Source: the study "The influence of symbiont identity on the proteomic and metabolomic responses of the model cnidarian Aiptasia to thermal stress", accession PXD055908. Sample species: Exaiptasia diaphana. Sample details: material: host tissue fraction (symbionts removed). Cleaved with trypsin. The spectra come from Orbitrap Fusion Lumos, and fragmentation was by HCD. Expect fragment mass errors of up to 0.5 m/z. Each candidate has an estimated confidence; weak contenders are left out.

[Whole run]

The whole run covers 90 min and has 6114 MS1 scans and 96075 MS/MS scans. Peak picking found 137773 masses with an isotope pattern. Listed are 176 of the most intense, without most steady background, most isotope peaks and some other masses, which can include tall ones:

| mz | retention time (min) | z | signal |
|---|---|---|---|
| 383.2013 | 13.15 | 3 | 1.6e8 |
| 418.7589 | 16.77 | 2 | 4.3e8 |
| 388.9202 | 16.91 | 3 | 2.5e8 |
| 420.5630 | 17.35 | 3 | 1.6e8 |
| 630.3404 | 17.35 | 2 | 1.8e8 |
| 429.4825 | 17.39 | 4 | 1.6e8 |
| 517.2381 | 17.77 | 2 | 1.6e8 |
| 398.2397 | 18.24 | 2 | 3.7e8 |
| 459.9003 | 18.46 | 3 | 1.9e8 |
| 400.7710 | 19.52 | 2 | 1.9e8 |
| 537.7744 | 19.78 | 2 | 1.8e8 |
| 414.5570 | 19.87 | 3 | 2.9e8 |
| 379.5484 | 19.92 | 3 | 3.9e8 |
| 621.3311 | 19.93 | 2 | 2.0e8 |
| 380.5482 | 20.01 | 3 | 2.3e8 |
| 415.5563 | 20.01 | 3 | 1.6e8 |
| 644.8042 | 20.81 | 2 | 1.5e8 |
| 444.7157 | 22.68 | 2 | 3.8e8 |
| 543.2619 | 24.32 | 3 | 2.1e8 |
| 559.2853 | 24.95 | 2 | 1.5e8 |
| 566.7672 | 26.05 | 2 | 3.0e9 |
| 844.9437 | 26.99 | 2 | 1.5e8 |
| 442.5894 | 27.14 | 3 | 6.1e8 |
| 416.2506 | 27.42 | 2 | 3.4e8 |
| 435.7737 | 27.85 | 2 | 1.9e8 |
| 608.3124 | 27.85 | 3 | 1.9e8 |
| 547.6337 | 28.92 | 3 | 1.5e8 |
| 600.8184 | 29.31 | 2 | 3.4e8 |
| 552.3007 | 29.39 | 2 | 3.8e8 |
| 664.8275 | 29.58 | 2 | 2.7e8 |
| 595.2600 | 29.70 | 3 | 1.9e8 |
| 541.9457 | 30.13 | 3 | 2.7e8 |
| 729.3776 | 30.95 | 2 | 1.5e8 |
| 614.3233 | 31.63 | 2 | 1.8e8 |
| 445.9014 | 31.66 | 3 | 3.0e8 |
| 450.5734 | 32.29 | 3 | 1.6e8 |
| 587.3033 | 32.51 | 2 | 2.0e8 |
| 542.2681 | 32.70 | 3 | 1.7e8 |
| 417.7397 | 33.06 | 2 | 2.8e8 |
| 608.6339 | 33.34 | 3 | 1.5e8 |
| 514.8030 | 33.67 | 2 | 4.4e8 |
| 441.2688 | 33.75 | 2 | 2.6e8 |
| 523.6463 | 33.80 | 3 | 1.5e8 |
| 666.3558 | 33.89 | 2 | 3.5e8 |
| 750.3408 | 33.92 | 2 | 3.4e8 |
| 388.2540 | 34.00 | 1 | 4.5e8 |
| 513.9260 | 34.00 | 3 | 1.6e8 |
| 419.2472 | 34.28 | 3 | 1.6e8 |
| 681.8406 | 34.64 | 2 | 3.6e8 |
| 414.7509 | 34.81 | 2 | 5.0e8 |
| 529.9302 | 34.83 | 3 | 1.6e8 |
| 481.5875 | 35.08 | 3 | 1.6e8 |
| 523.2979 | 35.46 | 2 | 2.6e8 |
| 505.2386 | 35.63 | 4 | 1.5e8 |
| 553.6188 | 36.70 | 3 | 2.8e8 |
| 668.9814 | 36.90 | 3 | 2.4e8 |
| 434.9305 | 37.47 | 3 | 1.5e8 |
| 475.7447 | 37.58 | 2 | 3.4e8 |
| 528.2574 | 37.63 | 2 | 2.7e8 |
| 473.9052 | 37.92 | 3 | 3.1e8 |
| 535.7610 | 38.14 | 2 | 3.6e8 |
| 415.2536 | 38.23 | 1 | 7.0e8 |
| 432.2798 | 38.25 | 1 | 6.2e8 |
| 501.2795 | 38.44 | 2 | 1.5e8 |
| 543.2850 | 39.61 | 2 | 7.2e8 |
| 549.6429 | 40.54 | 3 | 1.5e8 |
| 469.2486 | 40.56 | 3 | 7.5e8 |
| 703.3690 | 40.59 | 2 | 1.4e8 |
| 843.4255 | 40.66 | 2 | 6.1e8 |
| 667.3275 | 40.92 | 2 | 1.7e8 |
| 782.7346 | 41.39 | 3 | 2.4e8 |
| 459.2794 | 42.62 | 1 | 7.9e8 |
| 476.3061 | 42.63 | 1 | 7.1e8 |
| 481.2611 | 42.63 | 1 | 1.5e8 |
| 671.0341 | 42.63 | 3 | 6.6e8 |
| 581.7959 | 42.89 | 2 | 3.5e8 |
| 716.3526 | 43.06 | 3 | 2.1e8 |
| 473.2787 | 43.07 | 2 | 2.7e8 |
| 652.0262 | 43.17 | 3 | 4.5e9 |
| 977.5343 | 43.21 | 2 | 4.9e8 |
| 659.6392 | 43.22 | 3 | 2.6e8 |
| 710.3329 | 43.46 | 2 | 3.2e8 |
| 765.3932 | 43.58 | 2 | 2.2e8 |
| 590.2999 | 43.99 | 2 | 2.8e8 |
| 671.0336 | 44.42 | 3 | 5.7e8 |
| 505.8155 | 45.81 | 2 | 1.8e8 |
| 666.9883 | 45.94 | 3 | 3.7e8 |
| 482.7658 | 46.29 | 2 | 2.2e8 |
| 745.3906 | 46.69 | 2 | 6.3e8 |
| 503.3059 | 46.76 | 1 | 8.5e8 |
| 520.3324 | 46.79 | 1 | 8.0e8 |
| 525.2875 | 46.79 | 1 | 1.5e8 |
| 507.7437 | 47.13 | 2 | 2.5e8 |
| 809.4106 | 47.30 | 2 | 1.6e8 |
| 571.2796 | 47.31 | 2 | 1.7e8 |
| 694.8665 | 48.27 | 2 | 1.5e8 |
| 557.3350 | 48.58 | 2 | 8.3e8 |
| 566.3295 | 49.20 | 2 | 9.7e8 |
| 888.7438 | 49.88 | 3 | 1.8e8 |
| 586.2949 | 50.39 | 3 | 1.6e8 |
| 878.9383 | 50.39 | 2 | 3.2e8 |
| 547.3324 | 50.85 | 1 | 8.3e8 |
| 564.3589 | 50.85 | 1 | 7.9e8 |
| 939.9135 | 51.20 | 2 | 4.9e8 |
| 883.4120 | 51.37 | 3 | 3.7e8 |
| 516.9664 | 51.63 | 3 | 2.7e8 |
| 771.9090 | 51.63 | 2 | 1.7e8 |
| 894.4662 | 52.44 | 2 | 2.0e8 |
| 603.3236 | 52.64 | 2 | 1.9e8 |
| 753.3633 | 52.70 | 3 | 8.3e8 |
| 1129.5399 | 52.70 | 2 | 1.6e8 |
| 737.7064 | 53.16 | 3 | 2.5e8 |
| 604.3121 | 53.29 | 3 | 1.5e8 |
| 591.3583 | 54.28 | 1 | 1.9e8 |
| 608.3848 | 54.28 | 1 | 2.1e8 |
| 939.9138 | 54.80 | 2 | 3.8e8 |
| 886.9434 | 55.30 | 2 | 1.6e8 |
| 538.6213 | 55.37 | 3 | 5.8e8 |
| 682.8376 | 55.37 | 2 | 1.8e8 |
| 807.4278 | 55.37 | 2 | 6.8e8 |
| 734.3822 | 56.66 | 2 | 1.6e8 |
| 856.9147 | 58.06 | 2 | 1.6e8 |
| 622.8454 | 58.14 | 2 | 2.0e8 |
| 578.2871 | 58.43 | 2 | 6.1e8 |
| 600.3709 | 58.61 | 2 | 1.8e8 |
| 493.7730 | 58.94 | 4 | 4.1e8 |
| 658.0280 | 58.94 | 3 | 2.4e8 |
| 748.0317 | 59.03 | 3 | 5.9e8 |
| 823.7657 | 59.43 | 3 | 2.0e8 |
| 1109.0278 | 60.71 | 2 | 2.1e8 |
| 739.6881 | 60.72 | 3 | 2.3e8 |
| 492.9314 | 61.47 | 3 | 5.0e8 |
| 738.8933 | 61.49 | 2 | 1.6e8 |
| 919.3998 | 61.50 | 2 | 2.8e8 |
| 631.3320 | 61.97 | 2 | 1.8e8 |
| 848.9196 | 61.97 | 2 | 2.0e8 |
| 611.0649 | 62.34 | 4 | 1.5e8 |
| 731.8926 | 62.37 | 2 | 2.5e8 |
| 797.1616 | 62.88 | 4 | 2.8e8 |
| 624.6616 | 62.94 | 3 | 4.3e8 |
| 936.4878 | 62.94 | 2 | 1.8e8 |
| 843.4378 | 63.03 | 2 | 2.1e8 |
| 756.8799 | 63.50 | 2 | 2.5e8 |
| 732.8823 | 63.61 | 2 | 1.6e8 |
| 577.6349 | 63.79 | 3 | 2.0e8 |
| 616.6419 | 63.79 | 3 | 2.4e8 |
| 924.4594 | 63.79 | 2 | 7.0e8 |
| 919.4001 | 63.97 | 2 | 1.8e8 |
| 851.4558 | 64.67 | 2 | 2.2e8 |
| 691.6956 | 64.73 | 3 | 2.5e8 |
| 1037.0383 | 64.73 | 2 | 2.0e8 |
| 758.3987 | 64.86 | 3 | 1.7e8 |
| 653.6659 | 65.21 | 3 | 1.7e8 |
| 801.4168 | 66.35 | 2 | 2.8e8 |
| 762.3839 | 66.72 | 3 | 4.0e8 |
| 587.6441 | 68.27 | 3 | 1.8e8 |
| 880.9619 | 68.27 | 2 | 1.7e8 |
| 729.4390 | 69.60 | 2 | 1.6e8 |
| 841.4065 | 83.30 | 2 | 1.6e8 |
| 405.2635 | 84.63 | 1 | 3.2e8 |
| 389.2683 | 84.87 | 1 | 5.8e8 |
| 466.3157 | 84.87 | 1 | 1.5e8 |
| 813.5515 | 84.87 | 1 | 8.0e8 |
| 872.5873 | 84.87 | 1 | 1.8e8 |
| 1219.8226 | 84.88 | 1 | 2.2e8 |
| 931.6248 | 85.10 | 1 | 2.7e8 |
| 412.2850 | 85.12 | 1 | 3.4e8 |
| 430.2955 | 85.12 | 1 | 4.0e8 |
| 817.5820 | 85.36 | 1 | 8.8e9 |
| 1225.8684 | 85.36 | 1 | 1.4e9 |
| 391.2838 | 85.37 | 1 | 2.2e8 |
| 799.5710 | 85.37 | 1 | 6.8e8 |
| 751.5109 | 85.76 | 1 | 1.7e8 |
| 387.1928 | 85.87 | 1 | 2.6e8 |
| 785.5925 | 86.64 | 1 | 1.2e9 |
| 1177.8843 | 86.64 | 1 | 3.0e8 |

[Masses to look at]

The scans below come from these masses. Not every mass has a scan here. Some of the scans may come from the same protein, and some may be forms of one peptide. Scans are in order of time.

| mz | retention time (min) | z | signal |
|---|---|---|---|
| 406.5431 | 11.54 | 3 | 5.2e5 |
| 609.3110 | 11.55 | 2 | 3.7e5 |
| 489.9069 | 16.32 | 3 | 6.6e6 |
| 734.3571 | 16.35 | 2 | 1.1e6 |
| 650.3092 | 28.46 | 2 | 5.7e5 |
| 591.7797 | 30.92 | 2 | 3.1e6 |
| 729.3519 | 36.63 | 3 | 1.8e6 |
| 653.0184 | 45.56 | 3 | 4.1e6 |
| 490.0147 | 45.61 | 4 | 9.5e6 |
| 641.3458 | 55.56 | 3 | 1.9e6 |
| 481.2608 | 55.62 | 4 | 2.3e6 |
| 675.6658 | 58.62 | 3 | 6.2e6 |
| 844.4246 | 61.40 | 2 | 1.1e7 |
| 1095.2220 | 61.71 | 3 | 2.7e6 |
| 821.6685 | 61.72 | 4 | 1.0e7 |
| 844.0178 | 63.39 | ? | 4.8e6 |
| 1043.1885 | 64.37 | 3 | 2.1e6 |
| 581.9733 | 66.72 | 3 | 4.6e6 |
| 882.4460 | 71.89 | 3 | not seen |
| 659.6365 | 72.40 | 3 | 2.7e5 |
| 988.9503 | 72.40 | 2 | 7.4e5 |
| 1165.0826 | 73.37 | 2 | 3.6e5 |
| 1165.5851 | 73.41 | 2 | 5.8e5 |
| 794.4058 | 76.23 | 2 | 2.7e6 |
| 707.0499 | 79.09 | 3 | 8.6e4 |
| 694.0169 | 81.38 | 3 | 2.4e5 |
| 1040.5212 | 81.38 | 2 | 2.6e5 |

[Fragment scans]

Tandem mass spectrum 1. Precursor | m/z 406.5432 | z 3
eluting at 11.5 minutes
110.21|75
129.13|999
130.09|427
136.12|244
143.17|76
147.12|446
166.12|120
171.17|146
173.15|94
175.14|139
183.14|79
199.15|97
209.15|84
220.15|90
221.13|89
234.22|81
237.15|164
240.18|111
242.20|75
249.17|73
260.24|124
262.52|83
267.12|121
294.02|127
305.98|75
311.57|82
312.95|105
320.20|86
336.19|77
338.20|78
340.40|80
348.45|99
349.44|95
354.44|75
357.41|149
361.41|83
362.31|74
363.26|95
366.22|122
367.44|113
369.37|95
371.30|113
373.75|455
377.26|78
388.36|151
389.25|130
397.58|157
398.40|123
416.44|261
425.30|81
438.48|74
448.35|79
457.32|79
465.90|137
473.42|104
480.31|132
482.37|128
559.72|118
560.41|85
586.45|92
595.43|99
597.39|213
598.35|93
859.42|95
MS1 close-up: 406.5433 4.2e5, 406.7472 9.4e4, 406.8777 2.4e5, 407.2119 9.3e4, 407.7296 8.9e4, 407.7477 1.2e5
Match: VHEKEDGYIK [high, 99%]
Protein: Signal peptidase complex catalytic subunit SEC11 (A0A913X4K6)
Peaks accounted for:
mz,ion
147.12,y1
260.24,y2
480.31,y4
595.43,y5
559.72,y9^2
373.75,y9^3
237.15,b2
366.22,b3
129.13,y1-18
242.20,y2-18
209.15,a2
338.20,a3
110.21,imm H
136.12,imm Y

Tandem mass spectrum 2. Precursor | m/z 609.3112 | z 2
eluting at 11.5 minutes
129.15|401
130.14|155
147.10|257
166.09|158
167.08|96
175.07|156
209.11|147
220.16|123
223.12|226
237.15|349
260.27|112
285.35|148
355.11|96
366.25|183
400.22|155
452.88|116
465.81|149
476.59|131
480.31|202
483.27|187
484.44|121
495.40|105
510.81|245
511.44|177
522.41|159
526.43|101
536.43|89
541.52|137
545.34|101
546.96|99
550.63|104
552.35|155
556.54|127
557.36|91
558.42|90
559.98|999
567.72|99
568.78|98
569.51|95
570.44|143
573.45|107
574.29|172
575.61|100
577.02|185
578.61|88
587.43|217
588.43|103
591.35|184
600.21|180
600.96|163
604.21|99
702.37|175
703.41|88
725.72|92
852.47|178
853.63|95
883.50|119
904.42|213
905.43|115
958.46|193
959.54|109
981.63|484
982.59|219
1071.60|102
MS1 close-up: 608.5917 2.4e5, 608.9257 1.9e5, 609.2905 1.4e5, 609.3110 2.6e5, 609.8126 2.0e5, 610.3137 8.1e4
Same neutral mass as scan 1, in a different charge state and at about the same time. Shared peaks include scan 1's b2, b3, y1, y2, y4 and y9^2.
Match: VHEKEDGYIK [high, 99%]
Protein: Signal peptidase complex catalytic subunit SEC11 (A0A913X4K6)
Peaks accounted for:
mz,ion
147.10,y1
260.27,y2
480.31,y4
852.47,y7
981.63,y8
559.98,y9^2
237.15,b2
366.25,b3
958.46,b8
1071.60,b9
129.15,y1-18
209.11,a2
600.21,p-18^2
853.63,y7 iso1
959.54,b8 iso1
982.59,y8 iso1

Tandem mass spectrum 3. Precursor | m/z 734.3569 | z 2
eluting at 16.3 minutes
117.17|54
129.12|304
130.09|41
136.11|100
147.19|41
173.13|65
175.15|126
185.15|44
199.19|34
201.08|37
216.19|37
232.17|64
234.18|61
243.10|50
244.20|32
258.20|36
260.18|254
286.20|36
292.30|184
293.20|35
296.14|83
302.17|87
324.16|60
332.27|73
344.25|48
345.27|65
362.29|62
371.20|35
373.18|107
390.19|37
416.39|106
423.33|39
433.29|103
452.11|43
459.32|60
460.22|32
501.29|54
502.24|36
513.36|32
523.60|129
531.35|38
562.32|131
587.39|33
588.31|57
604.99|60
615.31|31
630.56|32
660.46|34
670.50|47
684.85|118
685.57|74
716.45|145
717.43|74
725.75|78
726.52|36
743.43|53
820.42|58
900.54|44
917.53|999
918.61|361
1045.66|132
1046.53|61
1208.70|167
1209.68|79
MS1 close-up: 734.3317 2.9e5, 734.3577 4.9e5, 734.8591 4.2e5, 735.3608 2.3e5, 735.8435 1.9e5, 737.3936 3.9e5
Match: VC[Carbamidomethyl]YKPC[Carbamidomethyl]EDLKR [high, 99%]
Protein: ShKT domain-containing protein (A0A913Y4C5)
Peaks accounted for:
mz,ion
175.15,y1
416.39,y3
531.35,y4
660.46,y5
820.42,y6
917.53,y7
459.32,y7^2
1045.66,y8
523.60,y8^2
1208.70,y9
604.99,y9^2
684.85,y10^2
260.18,b2
423.33,b3
286.20,y2-17
513.36,y4-18
900.54,y7-17
232.17,a2
136.11,imm Y
918.61,y7 iso1
1046.53,y8 iso1
1209.68,y9 iso1

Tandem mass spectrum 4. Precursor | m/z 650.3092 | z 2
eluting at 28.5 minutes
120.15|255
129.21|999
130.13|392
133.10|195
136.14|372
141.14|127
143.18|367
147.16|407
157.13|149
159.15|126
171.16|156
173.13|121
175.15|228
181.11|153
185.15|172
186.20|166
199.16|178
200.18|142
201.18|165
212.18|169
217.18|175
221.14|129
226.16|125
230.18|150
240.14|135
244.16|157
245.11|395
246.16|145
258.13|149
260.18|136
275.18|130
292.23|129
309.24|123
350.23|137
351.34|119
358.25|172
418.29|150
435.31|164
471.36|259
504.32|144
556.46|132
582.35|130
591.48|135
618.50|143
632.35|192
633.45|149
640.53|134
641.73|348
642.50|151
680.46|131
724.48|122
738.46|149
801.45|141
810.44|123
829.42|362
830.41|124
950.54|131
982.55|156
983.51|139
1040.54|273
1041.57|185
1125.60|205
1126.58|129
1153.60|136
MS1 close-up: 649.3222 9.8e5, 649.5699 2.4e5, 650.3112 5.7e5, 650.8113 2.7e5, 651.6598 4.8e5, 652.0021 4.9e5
Match: RYDFSC[Carbamidomethyl]PGGLK [low, 60%]
Protein: chitinase (A0A913XAW0), if the peptide is right
Peaks accounted for:
mz,ion
147.16,y1
260.18,y2
471.36,y5
435.31,b3
582.35,b4
829.42,b6
1040.54,b9
1153.60,b10
418.29,b3-17
129.21,a1
292.23,a2
801.45,a6
1125.60,y10-18 or a10
641.73,p-18^2
120.15,imm F
136.14,imm Y
830.41,b6 iso1
1041.57,b9 iso1

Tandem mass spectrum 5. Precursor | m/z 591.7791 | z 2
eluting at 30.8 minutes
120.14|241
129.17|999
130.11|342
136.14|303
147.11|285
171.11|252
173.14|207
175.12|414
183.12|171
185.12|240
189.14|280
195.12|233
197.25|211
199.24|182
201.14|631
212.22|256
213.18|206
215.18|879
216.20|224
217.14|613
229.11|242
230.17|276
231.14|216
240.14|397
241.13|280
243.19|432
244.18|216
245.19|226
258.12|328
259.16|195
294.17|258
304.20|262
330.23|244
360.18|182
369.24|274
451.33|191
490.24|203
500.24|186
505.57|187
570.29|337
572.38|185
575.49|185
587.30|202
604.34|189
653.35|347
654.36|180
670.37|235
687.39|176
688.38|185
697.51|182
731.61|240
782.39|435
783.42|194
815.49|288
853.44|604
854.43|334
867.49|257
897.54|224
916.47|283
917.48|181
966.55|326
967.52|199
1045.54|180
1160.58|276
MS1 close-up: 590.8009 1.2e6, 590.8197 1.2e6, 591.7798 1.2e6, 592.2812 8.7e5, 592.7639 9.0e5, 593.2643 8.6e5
Match: TDLAETEEFK [high, 99%]
Protein: Tubulin-specific chaperone A (A0A913X1I7)
Peaks accounted for:
mz,ion
147.11,y1
294.17,y2
653.35,y5
782.39,y6
853.44,y7
966.55,y8
217.14,b2
330.23,b3
129.17,y1-18
189.14,a2
120.14,imm F
654.36,y5 iso1
783.42,y6 iso1
854.43,y7 iso1
967.52,y8 iso1

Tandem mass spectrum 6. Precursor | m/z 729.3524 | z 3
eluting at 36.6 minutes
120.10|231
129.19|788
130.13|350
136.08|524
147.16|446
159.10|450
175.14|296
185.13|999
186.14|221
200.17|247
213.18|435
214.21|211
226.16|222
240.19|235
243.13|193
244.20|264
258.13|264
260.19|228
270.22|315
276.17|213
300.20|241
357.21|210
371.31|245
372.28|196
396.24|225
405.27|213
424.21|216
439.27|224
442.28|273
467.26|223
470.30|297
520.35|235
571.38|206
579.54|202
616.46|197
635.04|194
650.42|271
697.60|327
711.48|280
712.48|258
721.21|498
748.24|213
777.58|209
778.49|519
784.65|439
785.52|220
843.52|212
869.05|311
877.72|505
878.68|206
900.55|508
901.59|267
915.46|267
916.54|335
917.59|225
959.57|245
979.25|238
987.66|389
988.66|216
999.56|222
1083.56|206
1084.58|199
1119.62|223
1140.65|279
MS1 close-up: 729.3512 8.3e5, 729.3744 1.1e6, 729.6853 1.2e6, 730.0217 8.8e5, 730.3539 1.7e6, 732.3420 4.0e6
Match: LVGYWGQNGAGPAHGPANYEK [high, 99%]
Protein: chitinase (A0A913XAW0)
Peaks accounted for:
mz,ion
147.16,y1
276.17,y2
439.27,y3
721.21,y6
778.49,y7
915.46,y8
1083.56,y10
1140.65,y11
635.04,y13^2
784.65,y16^2
877.72,y17^2
987.66,y19^2
213.18,b2
270.22,b3
129.19,y1-18
258.13,y2-18
185.13,a2
405.27,a4
136.08,imm Y
159.10,imm W

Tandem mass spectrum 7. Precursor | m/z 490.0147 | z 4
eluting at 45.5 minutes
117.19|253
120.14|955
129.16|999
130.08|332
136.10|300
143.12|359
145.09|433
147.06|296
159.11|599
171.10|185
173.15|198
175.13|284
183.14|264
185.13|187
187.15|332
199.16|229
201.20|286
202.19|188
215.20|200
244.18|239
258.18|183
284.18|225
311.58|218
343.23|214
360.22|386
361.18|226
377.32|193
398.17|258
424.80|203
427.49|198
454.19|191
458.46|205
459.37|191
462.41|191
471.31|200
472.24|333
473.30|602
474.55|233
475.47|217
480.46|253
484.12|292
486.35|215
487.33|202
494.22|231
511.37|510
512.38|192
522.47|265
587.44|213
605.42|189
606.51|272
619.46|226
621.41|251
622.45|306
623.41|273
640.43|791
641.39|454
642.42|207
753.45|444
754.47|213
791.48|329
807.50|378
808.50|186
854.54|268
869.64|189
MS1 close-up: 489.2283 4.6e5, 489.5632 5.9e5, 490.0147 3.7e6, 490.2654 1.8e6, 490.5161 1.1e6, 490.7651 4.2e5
Match: SGGSTDIKPLFTIEINHK [high, 99%]
Protein: Translocon-associated protein subunit delta (A0A913XGR1)
Peaks accounted for:
mz,ion
147.06,y1
284.18,y2
398.17,y3
511.37,y4
640.43,y5
753.45,y6
377.32,y6^2
854.54,y7
606.51,y10^2
145.09,b2
129.16,y1-18
117.19,a2
120.14,imm F
512.38,y4 iso1
754.47,y6 iso1

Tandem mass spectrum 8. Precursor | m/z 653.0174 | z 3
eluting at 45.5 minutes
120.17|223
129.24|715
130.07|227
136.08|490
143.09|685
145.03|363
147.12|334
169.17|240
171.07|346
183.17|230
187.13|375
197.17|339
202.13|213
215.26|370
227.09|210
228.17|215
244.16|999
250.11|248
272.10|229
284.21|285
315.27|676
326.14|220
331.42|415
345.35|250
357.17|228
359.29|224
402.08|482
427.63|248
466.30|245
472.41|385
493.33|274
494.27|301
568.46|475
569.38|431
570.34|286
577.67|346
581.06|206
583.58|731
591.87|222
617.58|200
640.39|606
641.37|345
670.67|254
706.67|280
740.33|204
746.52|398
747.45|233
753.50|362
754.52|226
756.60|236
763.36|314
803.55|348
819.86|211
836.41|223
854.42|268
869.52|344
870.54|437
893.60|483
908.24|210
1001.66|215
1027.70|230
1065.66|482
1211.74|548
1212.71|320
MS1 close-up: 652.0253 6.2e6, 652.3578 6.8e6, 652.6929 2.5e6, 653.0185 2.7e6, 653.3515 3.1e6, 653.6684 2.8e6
The same neutral mass as scan 7, at another charge and at about the same time. Shared peaks include that scan's b2, y1, y2, y5, y6 and y7.
Match: SGGSTDIKPLFTIEINHK [high, 99%]
Protein: Translocon-associated protein subunit delta (A0A913XGR1)
Peaks accounted for:
mz,ion
147.12,y1
284.21,y2
640.39,y5
753.50,y6
854.42,y7
1001.66,y8
1211.74,y10
670.67,y11^2
145.03,b2
202.13,b3
746.52,b8
129.24,y1-18
493.33,y4-18
120.17,imm F
747.45,b8 iso1
754.52,y6 iso1
1212.71,y10 iso1

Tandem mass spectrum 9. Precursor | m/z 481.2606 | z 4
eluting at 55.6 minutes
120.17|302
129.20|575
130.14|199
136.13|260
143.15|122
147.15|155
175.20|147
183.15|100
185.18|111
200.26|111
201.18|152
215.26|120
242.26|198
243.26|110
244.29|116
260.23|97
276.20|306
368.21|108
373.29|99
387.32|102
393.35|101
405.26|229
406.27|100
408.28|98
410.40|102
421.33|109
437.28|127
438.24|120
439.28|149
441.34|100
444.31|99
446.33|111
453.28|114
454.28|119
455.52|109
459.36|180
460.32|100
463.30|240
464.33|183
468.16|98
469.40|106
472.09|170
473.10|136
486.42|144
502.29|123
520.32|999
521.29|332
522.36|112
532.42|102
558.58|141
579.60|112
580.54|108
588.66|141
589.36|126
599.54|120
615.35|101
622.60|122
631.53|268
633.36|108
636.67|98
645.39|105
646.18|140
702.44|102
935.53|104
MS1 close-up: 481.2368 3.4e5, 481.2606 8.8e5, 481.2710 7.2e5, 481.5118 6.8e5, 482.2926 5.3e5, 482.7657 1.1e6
Match: LKTAYEDLKNLIDETR [high, 99%]
Protein: Tubulin-specific chaperone A (A0A913X1I7)
Peaks accounted for:
mz,ion
175.20,y1
276.20,y2
405.26,y3
520.32,y4
633.36,y5
242.26,b2
645.39,b11^2
502.29,y4-18
615.35,y5-18
136.13,imm Y
521.29,y4 iso1

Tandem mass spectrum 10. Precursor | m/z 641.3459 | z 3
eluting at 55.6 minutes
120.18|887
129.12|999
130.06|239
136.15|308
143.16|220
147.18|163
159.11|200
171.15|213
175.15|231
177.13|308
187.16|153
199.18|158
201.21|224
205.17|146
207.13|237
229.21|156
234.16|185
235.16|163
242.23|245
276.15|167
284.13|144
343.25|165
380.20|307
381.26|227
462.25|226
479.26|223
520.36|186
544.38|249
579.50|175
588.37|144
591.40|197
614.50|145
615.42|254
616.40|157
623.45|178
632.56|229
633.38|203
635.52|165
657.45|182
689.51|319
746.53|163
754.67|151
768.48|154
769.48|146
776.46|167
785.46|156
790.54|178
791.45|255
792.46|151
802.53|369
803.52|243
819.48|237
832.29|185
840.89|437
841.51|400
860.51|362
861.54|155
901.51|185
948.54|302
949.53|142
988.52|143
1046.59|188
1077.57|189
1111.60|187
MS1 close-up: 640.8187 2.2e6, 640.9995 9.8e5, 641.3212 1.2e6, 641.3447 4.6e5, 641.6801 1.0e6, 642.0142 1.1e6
The same neutral mass as scan 9, at another charge and at about the same time. The peaks in common include scan 9's b2, y1, y2 and y4.
Match: LKTAYEDLKNLIDETR [high, 99%]
Protein: Tubulin-specific chaperone A (A0A913X1I7)
Peaks accounted for:
mz,ion
175.15,y1
276.15,y2
520.36,y4
746.53,y6
860.51,y7
988.52,y8
790.54,y13^2
840.89,y14^2
242.23,b2
343.25,b3
615.42,y5-18
635.52,p-18^3
136.15,imm Y
861.54,y7 iso1

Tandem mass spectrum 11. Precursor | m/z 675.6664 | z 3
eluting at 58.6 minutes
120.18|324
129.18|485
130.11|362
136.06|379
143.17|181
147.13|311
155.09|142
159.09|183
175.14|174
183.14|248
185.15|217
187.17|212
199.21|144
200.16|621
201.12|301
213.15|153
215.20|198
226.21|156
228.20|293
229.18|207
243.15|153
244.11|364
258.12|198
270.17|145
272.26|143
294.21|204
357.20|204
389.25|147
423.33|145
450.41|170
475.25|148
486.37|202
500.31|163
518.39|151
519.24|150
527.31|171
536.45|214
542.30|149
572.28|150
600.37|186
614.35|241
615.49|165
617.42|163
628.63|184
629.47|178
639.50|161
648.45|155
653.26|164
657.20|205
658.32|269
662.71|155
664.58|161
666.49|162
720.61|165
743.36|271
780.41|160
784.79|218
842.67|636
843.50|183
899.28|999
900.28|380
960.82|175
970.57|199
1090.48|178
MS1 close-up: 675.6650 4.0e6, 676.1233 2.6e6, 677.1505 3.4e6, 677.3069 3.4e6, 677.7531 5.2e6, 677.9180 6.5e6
Match: NLIDETRTDLAETEEFK as its M+1 isotope [fairly high, 90%]; else ENLMQIAETSEDASIFVK [very low, 5%]
Protein: Tubulin-specific chaperone A (A0A913X1I7)
Peaks accounted for (first sequence):
mz,ion
147.13,y1
294.21,y2
423.33,y3
653.26,y5
720.61,y12^2
784.79,y13^2
842.67,y14^2
899.28,y15^2
228.20,b2
129.18,y1-18
200.16,a2
120.18,imm F

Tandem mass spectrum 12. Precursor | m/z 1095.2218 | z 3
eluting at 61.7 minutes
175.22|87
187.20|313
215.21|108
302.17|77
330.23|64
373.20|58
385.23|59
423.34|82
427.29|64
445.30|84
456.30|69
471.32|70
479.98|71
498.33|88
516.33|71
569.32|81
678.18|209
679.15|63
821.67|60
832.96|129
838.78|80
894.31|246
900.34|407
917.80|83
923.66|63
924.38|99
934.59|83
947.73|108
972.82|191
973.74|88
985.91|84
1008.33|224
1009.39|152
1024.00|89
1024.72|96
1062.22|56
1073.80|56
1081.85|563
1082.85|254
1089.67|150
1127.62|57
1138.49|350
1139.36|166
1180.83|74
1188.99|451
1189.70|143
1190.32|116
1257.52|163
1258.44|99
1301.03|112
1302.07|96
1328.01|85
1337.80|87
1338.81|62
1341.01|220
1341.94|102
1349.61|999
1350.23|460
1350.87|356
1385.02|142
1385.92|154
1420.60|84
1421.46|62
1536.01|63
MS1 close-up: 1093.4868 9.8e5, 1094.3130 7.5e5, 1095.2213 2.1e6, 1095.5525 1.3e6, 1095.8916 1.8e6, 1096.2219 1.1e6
Match: TLDDAAPSHTIFASNTSSLPIGEIAEVTNRR [high, 99%]
Protein: 3-hydroxyacyl-CoA dehydrogenase (A0A913XAK5)
Peaks accounted for:
mz,ion
175.22,y1
445.30,y3
423.34,y7^2
479.98,y8^2
678.18,y12^2
821.67,y15^2
972.82,y18^2
1008.33,y19^2
1081.85,y20^2
1138.49,y21^2
1188.99,y22^2
838.78,y23^3
1301.03,y24^2
1349.61,y25^2
1385.02,y26^2
923.66,y26^3
1024.00,y29^3
215.21,b2
330.23,b3
516.33,b5
1127.62,y10-17
1337.80,y12-17
498.33,b5-18
569.32,b6-18
187.20,a2
302.17,a3
1257.52,y11 or y23^2
1420.60,y27^2 or b28^2
1338.81,y12-17 iso1

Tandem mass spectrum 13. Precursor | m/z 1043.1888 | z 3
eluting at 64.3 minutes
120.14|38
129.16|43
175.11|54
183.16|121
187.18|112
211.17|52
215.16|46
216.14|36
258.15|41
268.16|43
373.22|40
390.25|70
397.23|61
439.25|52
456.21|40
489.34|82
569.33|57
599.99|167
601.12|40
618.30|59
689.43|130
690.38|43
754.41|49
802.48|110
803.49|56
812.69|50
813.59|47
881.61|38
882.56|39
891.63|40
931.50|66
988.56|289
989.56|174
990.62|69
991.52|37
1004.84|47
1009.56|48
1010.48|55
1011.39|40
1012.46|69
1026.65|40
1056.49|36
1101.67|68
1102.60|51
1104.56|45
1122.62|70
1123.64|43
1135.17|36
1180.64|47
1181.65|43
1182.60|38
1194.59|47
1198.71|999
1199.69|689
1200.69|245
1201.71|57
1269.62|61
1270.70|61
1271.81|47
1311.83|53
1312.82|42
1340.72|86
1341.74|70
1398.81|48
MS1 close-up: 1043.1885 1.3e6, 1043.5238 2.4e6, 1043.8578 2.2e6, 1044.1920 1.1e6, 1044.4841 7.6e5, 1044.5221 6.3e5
Relative to scan 12, this peptide measures about 156.10 Da lighter. Recurring here: that scan's b2 and y1. Moved by the same mass, divided by the ion's charge: that scan's y12^2 to 599.99 (y11^2 here).
Match: TLDDAAPSHTIFASNTSSLPIGEIAEVTNR [high, 99%]
Protein: 3-hydroxyacyl-CoA dehydrogenase (A0A913XAK5)
Peaks accounted for:
mz,ion
175.11,y1
390.25,y3
489.34,y4
618.30,y5
689.43,y6
802.48,y7
931.50,y8
988.56,y9
1101.67,y10
1198.71,y11
599.99,y11^2
1311.83,y12
1398.81,y13
215.16,b2
1009.56,b10
1122.62,b11
1269.62,b12
1340.72,b13
373.22,y3-17
1180.64,y11-18
569.33,b6-18
1104.56,b11-18
187.18,a2
120.14,imm F
690.38,y6 iso1
803.49,y7 iso1
989.56,y9 iso1
1102.60,y10 iso1
1123.64,b11 iso1
1199.69,y11 iso1
1270.70,b12 iso1
1312.82,y12 iso1
1341.74,b13 iso1

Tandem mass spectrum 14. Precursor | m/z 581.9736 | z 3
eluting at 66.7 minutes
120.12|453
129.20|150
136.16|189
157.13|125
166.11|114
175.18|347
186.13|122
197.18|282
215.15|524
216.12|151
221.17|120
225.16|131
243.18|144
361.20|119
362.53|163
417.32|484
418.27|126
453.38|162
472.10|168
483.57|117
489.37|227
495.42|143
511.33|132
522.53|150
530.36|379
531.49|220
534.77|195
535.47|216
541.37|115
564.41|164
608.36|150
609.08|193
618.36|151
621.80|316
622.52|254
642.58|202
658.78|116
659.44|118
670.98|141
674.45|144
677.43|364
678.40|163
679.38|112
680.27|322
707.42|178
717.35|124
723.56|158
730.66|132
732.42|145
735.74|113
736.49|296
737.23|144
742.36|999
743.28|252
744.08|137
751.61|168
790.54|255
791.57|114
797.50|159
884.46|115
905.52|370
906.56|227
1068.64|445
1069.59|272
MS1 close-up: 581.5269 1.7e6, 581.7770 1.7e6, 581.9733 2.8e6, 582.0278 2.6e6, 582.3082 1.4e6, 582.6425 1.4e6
Match: ELANTFYDLFLGGKR [high, 99%]
Protein: chitinase (A0A913XAW0)
Peaks accounted for:
mz,ion
175.18,y1
417.32,y4
530.36,y5
677.43,y6
790.54,y7
905.52,y8
453.38,y8^2
1068.64,y9
751.61,y13^2
243.18,b2
157.13,y1-18
225.16,b2-18
511.33,b5-18
215.15,a2
120.12,imm F
136.16,imm Y
418.27,y4 iso1
678.40,y6 iso1
791.57,y7 iso1
906.56,y8 iso1
1069.59,y9 iso1

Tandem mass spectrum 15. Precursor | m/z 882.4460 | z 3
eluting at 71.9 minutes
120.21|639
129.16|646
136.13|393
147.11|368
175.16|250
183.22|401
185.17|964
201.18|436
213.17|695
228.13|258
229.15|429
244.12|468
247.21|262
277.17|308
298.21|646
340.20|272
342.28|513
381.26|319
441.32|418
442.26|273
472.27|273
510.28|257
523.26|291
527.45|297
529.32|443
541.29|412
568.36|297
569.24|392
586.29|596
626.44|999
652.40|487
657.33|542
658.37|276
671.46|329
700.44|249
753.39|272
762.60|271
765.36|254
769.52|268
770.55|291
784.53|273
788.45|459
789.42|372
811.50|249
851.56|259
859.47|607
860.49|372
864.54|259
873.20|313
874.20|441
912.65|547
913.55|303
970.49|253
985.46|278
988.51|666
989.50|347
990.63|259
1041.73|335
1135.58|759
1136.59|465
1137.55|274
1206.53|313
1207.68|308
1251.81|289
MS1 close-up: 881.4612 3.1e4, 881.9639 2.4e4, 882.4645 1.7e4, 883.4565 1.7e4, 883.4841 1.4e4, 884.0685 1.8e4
Match: LVEVVKTPELSNEAFEAMFEFSK as its M+1 isotope [high, 98%]
Protein: 3-hydroxyacyl-CoA dehydrogenase (A0A913XAK5)
Peaks accounted for:
mz,ion
147.11,y1
381.26,y3
510.28,y4
657.33,y5
788.45,y6
859.47,y7
988.51,y8
1135.58,y9
568.36,y9^2
1206.53,y10
811.50,y21^3
213.17,b2
342.28,b3
441.32,b4
769.52,b7
129.16,y1-18
970.49,y8-18
985.46,b18-18^2
185.17,a2
120.21,imm F
658.37,y5 iso1
860.49,y7 iso1
989.50,y8 iso1
1136.59,y9 iso1

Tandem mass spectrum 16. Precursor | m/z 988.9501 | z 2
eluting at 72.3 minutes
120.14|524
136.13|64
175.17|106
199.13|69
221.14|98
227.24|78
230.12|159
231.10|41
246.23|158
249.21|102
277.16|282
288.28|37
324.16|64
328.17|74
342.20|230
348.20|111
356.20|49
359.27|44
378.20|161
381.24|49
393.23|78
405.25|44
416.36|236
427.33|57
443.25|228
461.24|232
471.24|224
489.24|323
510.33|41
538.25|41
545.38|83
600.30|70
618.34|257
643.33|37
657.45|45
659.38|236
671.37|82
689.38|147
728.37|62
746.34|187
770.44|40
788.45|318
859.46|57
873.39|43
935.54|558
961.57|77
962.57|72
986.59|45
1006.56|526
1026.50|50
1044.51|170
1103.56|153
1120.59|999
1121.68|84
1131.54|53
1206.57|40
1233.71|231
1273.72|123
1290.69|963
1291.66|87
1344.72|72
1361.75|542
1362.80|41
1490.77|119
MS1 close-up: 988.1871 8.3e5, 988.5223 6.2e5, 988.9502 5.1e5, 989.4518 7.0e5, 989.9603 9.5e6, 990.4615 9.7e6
Match: TPELSNEAFEAMFEFSK [fairly high, 90%]
Protein: 3-hydroxyacyl-CoA dehydrogenase (A0A913XAK5)
Peaks accounted for:
mz,ion
381.24,y3
657.45,y5
788.45,y6
859.46,y7
1206.57,y10
199.13,b2
328.17,b3
770.44,y6-18
659.38,y11-18^2
961.57,a9
120.14,imm F

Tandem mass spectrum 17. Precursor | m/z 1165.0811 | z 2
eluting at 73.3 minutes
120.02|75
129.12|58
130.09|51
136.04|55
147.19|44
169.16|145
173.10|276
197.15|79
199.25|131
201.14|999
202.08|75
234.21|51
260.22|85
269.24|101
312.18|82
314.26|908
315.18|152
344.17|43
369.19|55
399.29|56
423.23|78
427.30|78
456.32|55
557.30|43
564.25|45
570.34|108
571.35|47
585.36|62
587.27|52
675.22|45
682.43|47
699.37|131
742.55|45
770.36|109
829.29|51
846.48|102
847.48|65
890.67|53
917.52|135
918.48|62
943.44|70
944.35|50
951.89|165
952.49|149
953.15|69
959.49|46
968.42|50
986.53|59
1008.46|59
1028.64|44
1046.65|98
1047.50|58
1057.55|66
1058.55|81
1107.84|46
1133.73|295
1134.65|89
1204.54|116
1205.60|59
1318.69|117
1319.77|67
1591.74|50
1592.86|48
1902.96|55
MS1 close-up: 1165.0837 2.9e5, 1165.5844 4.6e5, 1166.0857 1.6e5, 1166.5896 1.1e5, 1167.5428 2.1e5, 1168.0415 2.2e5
Match: TVLIPVDGSENASEAFEFYLK [high, 99%]
Protein: UspA domain-containing protein (A0A913XD04)
Peaks accounted for:
mz,ion
147.19,y1
260.22,y2
423.23,y3
570.34,y4
699.37,y5
846.48,y6
917.52,y7
1046.65,y8
1133.73,y9
1204.54,y10
1318.69,y11
1591.74,y14
1902.96,y17
951.89,y17^2
1008.46,y18^2
201.14,b2
314.26,b3
427.30,b4
129.12,y1-18
682.43,y5-17
1028.64,y8-18
173.10,a2
399.29,a4
120.02,imm F
136.04,imm Y
571.35,y4 iso1
847.48,y6 iso1
918.48,y7 iso1
1047.50,y8 iso1
1134.65,y9 iso1
1205.60,y10 iso1
1319.77,y11 iso1
1592.86,y14 iso1

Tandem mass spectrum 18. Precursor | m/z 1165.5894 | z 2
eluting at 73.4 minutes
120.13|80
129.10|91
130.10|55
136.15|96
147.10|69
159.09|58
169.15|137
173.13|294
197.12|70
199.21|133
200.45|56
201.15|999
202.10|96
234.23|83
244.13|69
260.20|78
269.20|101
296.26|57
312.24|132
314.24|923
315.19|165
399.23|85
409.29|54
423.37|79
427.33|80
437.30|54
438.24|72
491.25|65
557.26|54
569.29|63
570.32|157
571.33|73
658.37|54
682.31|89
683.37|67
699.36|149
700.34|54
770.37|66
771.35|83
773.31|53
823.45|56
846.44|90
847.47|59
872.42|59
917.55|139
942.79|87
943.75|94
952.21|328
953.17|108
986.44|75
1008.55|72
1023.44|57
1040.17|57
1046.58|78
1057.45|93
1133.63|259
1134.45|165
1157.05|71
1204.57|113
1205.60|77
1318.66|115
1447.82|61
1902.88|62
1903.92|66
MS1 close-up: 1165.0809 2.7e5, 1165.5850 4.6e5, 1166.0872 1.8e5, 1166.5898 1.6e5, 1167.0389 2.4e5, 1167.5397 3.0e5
Match: TVLIPVDGSENASEAFEFYLK as its M+1 isotope [high, 99%]
Protein: UspA domain-containing protein (A0A913XD04)
Peaks accounted for:
mz,ion
147.10,y1
260.20,y2
423.37,y3
570.32,y4
699.36,y5
846.44,y6
917.55,y7
1046.58,y8
1133.63,y9
1204.57,y10
1318.66,y11
1447.82,y12
1902.88,y17
952.21,y17^2
1008.55,y18^2
201.15,b2
314.24,b3
427.33,b4
129.10,y1-18
682.31,y5-17
296.26,b3-18
409.29,b4-18
173.13,a2
399.23,a4
120.13,imm F
136.15,imm Y
571.33,y4 iso1
700.34,y5 iso1
847.47,y6 iso1
1134.45,y9 iso1
1205.60,y10 iso1
1903.92,y17 iso1

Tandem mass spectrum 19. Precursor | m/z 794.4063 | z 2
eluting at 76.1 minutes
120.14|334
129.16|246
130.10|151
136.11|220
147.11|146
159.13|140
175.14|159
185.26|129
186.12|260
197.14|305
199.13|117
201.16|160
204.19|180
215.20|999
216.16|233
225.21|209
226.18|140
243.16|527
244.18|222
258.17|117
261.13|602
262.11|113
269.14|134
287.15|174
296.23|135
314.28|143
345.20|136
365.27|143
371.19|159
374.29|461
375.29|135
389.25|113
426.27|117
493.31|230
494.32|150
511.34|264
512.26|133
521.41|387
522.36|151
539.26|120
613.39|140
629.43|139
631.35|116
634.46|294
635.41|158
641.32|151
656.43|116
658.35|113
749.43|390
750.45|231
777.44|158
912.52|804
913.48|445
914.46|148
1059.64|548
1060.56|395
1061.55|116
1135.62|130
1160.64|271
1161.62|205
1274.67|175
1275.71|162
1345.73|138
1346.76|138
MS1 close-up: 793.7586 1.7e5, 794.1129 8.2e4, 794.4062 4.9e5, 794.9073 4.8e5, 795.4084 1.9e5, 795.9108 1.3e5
Relative to scan 14, the neutral mass is about 156.10 Da lighter. Recurring here: that scan's b2. Moved by the same mass: scan 14's y4 to 261.13 (y3 here), y5 to 374.29 (y4 here), y6 to 521.41 (y5 here), y7 to 634.46 (y6 here), y8 to 749.43 (y7 here).
Match: ELANTFYDLFLGGK [high, 99%]
Protein: chitinase (A0A913XAW0)
Peaks accounted for:
mz,ion
147.11,y1
204.19,y2
261.13,y3
374.29,y4
521.41,y5
634.46,y6
749.43,y7
912.52,y8
1059.64,y9
1160.64,y10
1274.67,y11
1345.73,y12
243.16,b2
314.28,b3
129.16,y1-18
186.12,y2-18
225.21,b2-18
296.23,b3-18
511.34,b5-18
658.35,b6-18
215.20,a2
120.14,imm F
136.11,imm Y
522.36,y5 iso1
635.41,y6 iso1
750.45,y7 iso1
913.48,y8 iso1
1060.56,y9 iso1
1161.62,y10 iso1
1275.71,y11 iso1
1346.76,y12 iso1

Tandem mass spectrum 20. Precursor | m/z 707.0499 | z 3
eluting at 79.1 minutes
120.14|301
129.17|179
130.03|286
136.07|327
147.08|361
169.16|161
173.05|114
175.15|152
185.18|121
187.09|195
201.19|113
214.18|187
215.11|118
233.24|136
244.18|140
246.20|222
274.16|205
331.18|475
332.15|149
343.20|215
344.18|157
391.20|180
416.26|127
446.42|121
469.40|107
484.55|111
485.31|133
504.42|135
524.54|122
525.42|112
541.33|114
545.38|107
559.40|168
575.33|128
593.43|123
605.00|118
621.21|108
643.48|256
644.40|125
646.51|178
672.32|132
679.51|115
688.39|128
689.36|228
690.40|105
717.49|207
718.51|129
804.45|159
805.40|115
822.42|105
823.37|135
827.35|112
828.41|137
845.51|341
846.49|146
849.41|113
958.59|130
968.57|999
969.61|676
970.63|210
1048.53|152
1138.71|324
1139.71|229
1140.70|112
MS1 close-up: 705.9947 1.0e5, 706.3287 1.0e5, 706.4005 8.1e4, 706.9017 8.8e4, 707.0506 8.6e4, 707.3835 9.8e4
Match: TDEKFEVAQLIQASLASLR [high, 99%]
Protein: RNA-directed RNA polymerase (A0A913WPD6)
Peaks accounted for:
mz,ion
175.15,y1
446.42,y4
559.40,y5
646.51,y6
717.49,y7
845.51,y8
958.59,y9
823.37,y15^2
621.21,b5
849.41,b7
1048.53,b9
541.33,y5-18
828.41,y8-17 or b15-18^2
120.14,imm F
846.49,y8 iso1

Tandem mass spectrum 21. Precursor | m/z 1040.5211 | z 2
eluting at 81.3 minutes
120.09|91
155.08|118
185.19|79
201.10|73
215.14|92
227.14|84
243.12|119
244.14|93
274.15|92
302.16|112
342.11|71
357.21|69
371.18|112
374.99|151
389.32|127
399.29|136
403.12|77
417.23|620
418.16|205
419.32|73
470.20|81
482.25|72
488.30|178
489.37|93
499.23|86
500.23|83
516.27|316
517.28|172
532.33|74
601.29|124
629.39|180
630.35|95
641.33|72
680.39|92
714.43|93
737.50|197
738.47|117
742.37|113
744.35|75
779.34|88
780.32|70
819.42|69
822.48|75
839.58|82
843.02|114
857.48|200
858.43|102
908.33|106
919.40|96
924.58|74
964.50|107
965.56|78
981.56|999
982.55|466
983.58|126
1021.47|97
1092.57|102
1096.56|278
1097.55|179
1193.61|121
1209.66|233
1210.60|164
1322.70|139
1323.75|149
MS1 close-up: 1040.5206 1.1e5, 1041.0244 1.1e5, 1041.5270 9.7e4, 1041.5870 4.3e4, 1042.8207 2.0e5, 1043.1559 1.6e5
Match: ELPGFDVILDPFGYQNQK [high, 99%]
Protein: Enoyl reductase (ER) domain-containing protein (A0A913XR71)
Peaks accounted for:
mz,ion
389.32,y3
517.28,y4
680.39,y5
737.50,y6
981.56,y8
1096.56,y9
1209.66,y10
1322.70,y11
243.12,b2
371.18,y3-18
499.23,y4-18
964.50,y8-17
641.33,b6-18
215.14,a2
516.27,a5
120.09,imm F
738.47,y6 iso1
965.56,y8-17 iso1
982.55,y8 iso1
1097.55,y9 iso1
1210.60,y10 iso1

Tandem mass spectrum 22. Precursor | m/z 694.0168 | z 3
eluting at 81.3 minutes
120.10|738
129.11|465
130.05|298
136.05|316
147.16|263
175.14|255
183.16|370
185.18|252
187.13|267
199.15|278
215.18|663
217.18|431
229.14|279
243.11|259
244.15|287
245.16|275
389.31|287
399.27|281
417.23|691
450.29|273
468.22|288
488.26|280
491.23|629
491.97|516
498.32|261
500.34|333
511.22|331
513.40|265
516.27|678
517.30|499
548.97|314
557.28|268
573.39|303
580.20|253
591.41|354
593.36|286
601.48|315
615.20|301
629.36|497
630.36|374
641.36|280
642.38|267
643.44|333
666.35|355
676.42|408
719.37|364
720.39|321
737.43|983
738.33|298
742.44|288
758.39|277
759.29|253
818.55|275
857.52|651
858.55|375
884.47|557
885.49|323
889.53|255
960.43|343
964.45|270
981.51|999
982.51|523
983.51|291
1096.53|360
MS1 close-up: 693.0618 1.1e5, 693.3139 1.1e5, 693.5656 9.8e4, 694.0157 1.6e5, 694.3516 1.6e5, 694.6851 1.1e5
The same neutral mass as scan 21, in a different charge state and at about the same time. Recurring here: that scan's b2, y3, y4, y6, y8 and y9.
Match: ELPGFDVILDPFGYQNQK [high, 99%]
Protein: Enoyl reductase (ER) domain-containing protein (A0A913XR71)
Peaks accounted for:
mz,ion
147.16,y1
389.31,y3
517.30,y4
737.43,y6
884.47,y7
981.51,y8
491.23,y8^2
1096.53,y9
548.97,y9^2
243.11,b2
199.15,b4^2
758.39,b7
129.11,y1-18
719.37,y6-18
964.45,y8-17
641.36,b6-18
215.18,a2
120.10,imm F
136.05,imm Y
738.33,y6 iso1
885.49,y7 iso1
982.51,y8 iso1

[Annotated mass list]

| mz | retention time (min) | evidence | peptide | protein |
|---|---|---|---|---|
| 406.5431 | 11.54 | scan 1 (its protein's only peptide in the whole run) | VHEKEDGYIK | Signal peptidase complex catalytic subunit SEC11 (A0A913X4K6) (rests on one peptide) |
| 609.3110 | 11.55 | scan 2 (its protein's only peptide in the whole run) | VHEKEDGYIK | Signal peptidase complex catalytic subunit SEC11 (A0A913X4K6) (rests on one peptide) |
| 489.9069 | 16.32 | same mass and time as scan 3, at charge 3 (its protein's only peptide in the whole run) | VC[Carbamidomethyl]YKPC[Carbamidomethyl]EDLKR | ShKT domain-containing protein (A0A913Y4C5) (rests on one peptide) |
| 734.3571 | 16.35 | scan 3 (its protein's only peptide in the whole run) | VC[Carbamidomethyl]YKPC[Carbamidomethyl]EDLKR | ShKT domain-containing protein (A0A913Y4C5) (rests on one peptide) |
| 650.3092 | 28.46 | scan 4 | RYDFSC[Carbamidomethyl]PGGLK (uncertain) | chitinase (A0A913XAW0), if the peptide is right |
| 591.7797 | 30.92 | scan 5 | TDLAETEEFK | Tubulin-specific chaperone A (A0A913X1I7) |
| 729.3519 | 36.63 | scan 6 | LVGYWGQNGAGPAHGPANYEK | chitinase (A0A913XAW0) |
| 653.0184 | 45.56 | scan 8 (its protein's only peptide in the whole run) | SGGSTDIKPLFTIEINHK | Translocon-associated protein subunit delta (A0A913XGR1) (rests on one peptide) |
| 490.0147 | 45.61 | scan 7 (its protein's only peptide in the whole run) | SGGSTDIKPLFTIEINHK | Translocon-associated protein subunit delta (A0A913XGR1) (rests on one peptide) |
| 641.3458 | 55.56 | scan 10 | LKTAYEDLKNLIDETR | Tubulin-specific chaperone A (A0A913X1I7) |
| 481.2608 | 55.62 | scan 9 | LKTAYEDLKNLIDETR | Tubulin-specific chaperone A (A0A913X1I7) |
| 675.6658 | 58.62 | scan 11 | NLIDETRTDLAETEEFK as its M+1 isotope | Tubulin-specific chaperone A (A0A913X1I7) |
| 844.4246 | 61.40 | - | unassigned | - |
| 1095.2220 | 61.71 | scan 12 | TLDDAAPSHTIFASNTSSLPIGEIAEVTNRR | 3-hydroxyacyl-CoA dehydrogenase (A0A913XAK5) |
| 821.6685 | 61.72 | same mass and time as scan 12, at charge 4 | TLDDAAPSHTIFASNTSSLPIGEIAEVTNRR | 3-hydroxyacyl-CoA dehydrogenase (A0A913XAK5) |
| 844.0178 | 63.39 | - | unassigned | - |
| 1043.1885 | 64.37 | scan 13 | TLDDAAPSHTIFASNTSSLPIGEIAEVTNR | 3-hydroxyacyl-CoA dehydrogenase (A0A913XAK5) |
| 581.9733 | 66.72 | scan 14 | ELANTFYDLFLGGKR | chitinase (A0A913XAW0) |
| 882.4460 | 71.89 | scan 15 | LVEVVKTPELSNEAFEAMFEFSK as its M+1 isotope | 3-hydroxyacyl-CoA dehydrogenase (A0A913XAK5) |
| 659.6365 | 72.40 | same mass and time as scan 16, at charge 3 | TPELSNEAFEAMFEFSK | 3-hydroxyacyl-CoA dehydrogenase (A0A913XAK5) |
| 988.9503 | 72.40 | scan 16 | TPELSNEAFEAMFEFSK | 3-hydroxyacyl-CoA dehydrogenase (A0A913XAK5) |
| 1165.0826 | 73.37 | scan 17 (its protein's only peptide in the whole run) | TVLIPVDGSENASEAFEFYLK | UspA domain-containing protein (A0A913XD04) (rests on one peptide) |
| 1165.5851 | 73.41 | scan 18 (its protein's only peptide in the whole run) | TVLIPVDGSENASEAFEFYLK as its M+1 isotope | UspA domain-containing protein (A0A913XD04) (rests on one peptide) |
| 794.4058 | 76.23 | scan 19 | ELANTFYDLFLGGK | chitinase (A0A913XAW0) |
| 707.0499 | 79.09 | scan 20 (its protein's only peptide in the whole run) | TDEKFEVAQLIQASLASLR | RNA-directed RNA polymerase (A0A913WPD6) (rests on one peptide) |
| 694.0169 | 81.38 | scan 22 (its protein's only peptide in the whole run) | ELPGFDVILDPFGYQNQK | Enoyl reductase (ER) domain-containing protein (A0A913XR71) (rests on one peptide) |
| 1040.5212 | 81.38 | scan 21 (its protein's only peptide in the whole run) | ELPGFDVILDPFGYQNQK | Enoyl reductase (ER) domain-containing protein (A0A913XR71) (rests on one peptide) |

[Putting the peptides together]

- Scans 5, 9, 10 and 11: 3 peptides of Tubulin-specific chaperone A (A0A913X1I7). These scans cover residues 74-99 of its 112 residues.
- Scans 6, 14 and 19: 3 peptides of chitinase (A0A913XAW0). These scans cover residues 28-48 and 140-154 of its 650 residues. Scan 4 may belong here too.
- Scans 12, 13, 15 and 16: 4 peptides of 3-hydroxyacyl-CoA dehydrogenase (A0A913XAK5). These scans cover residues 149-179 and 196-218 of its 332 residues.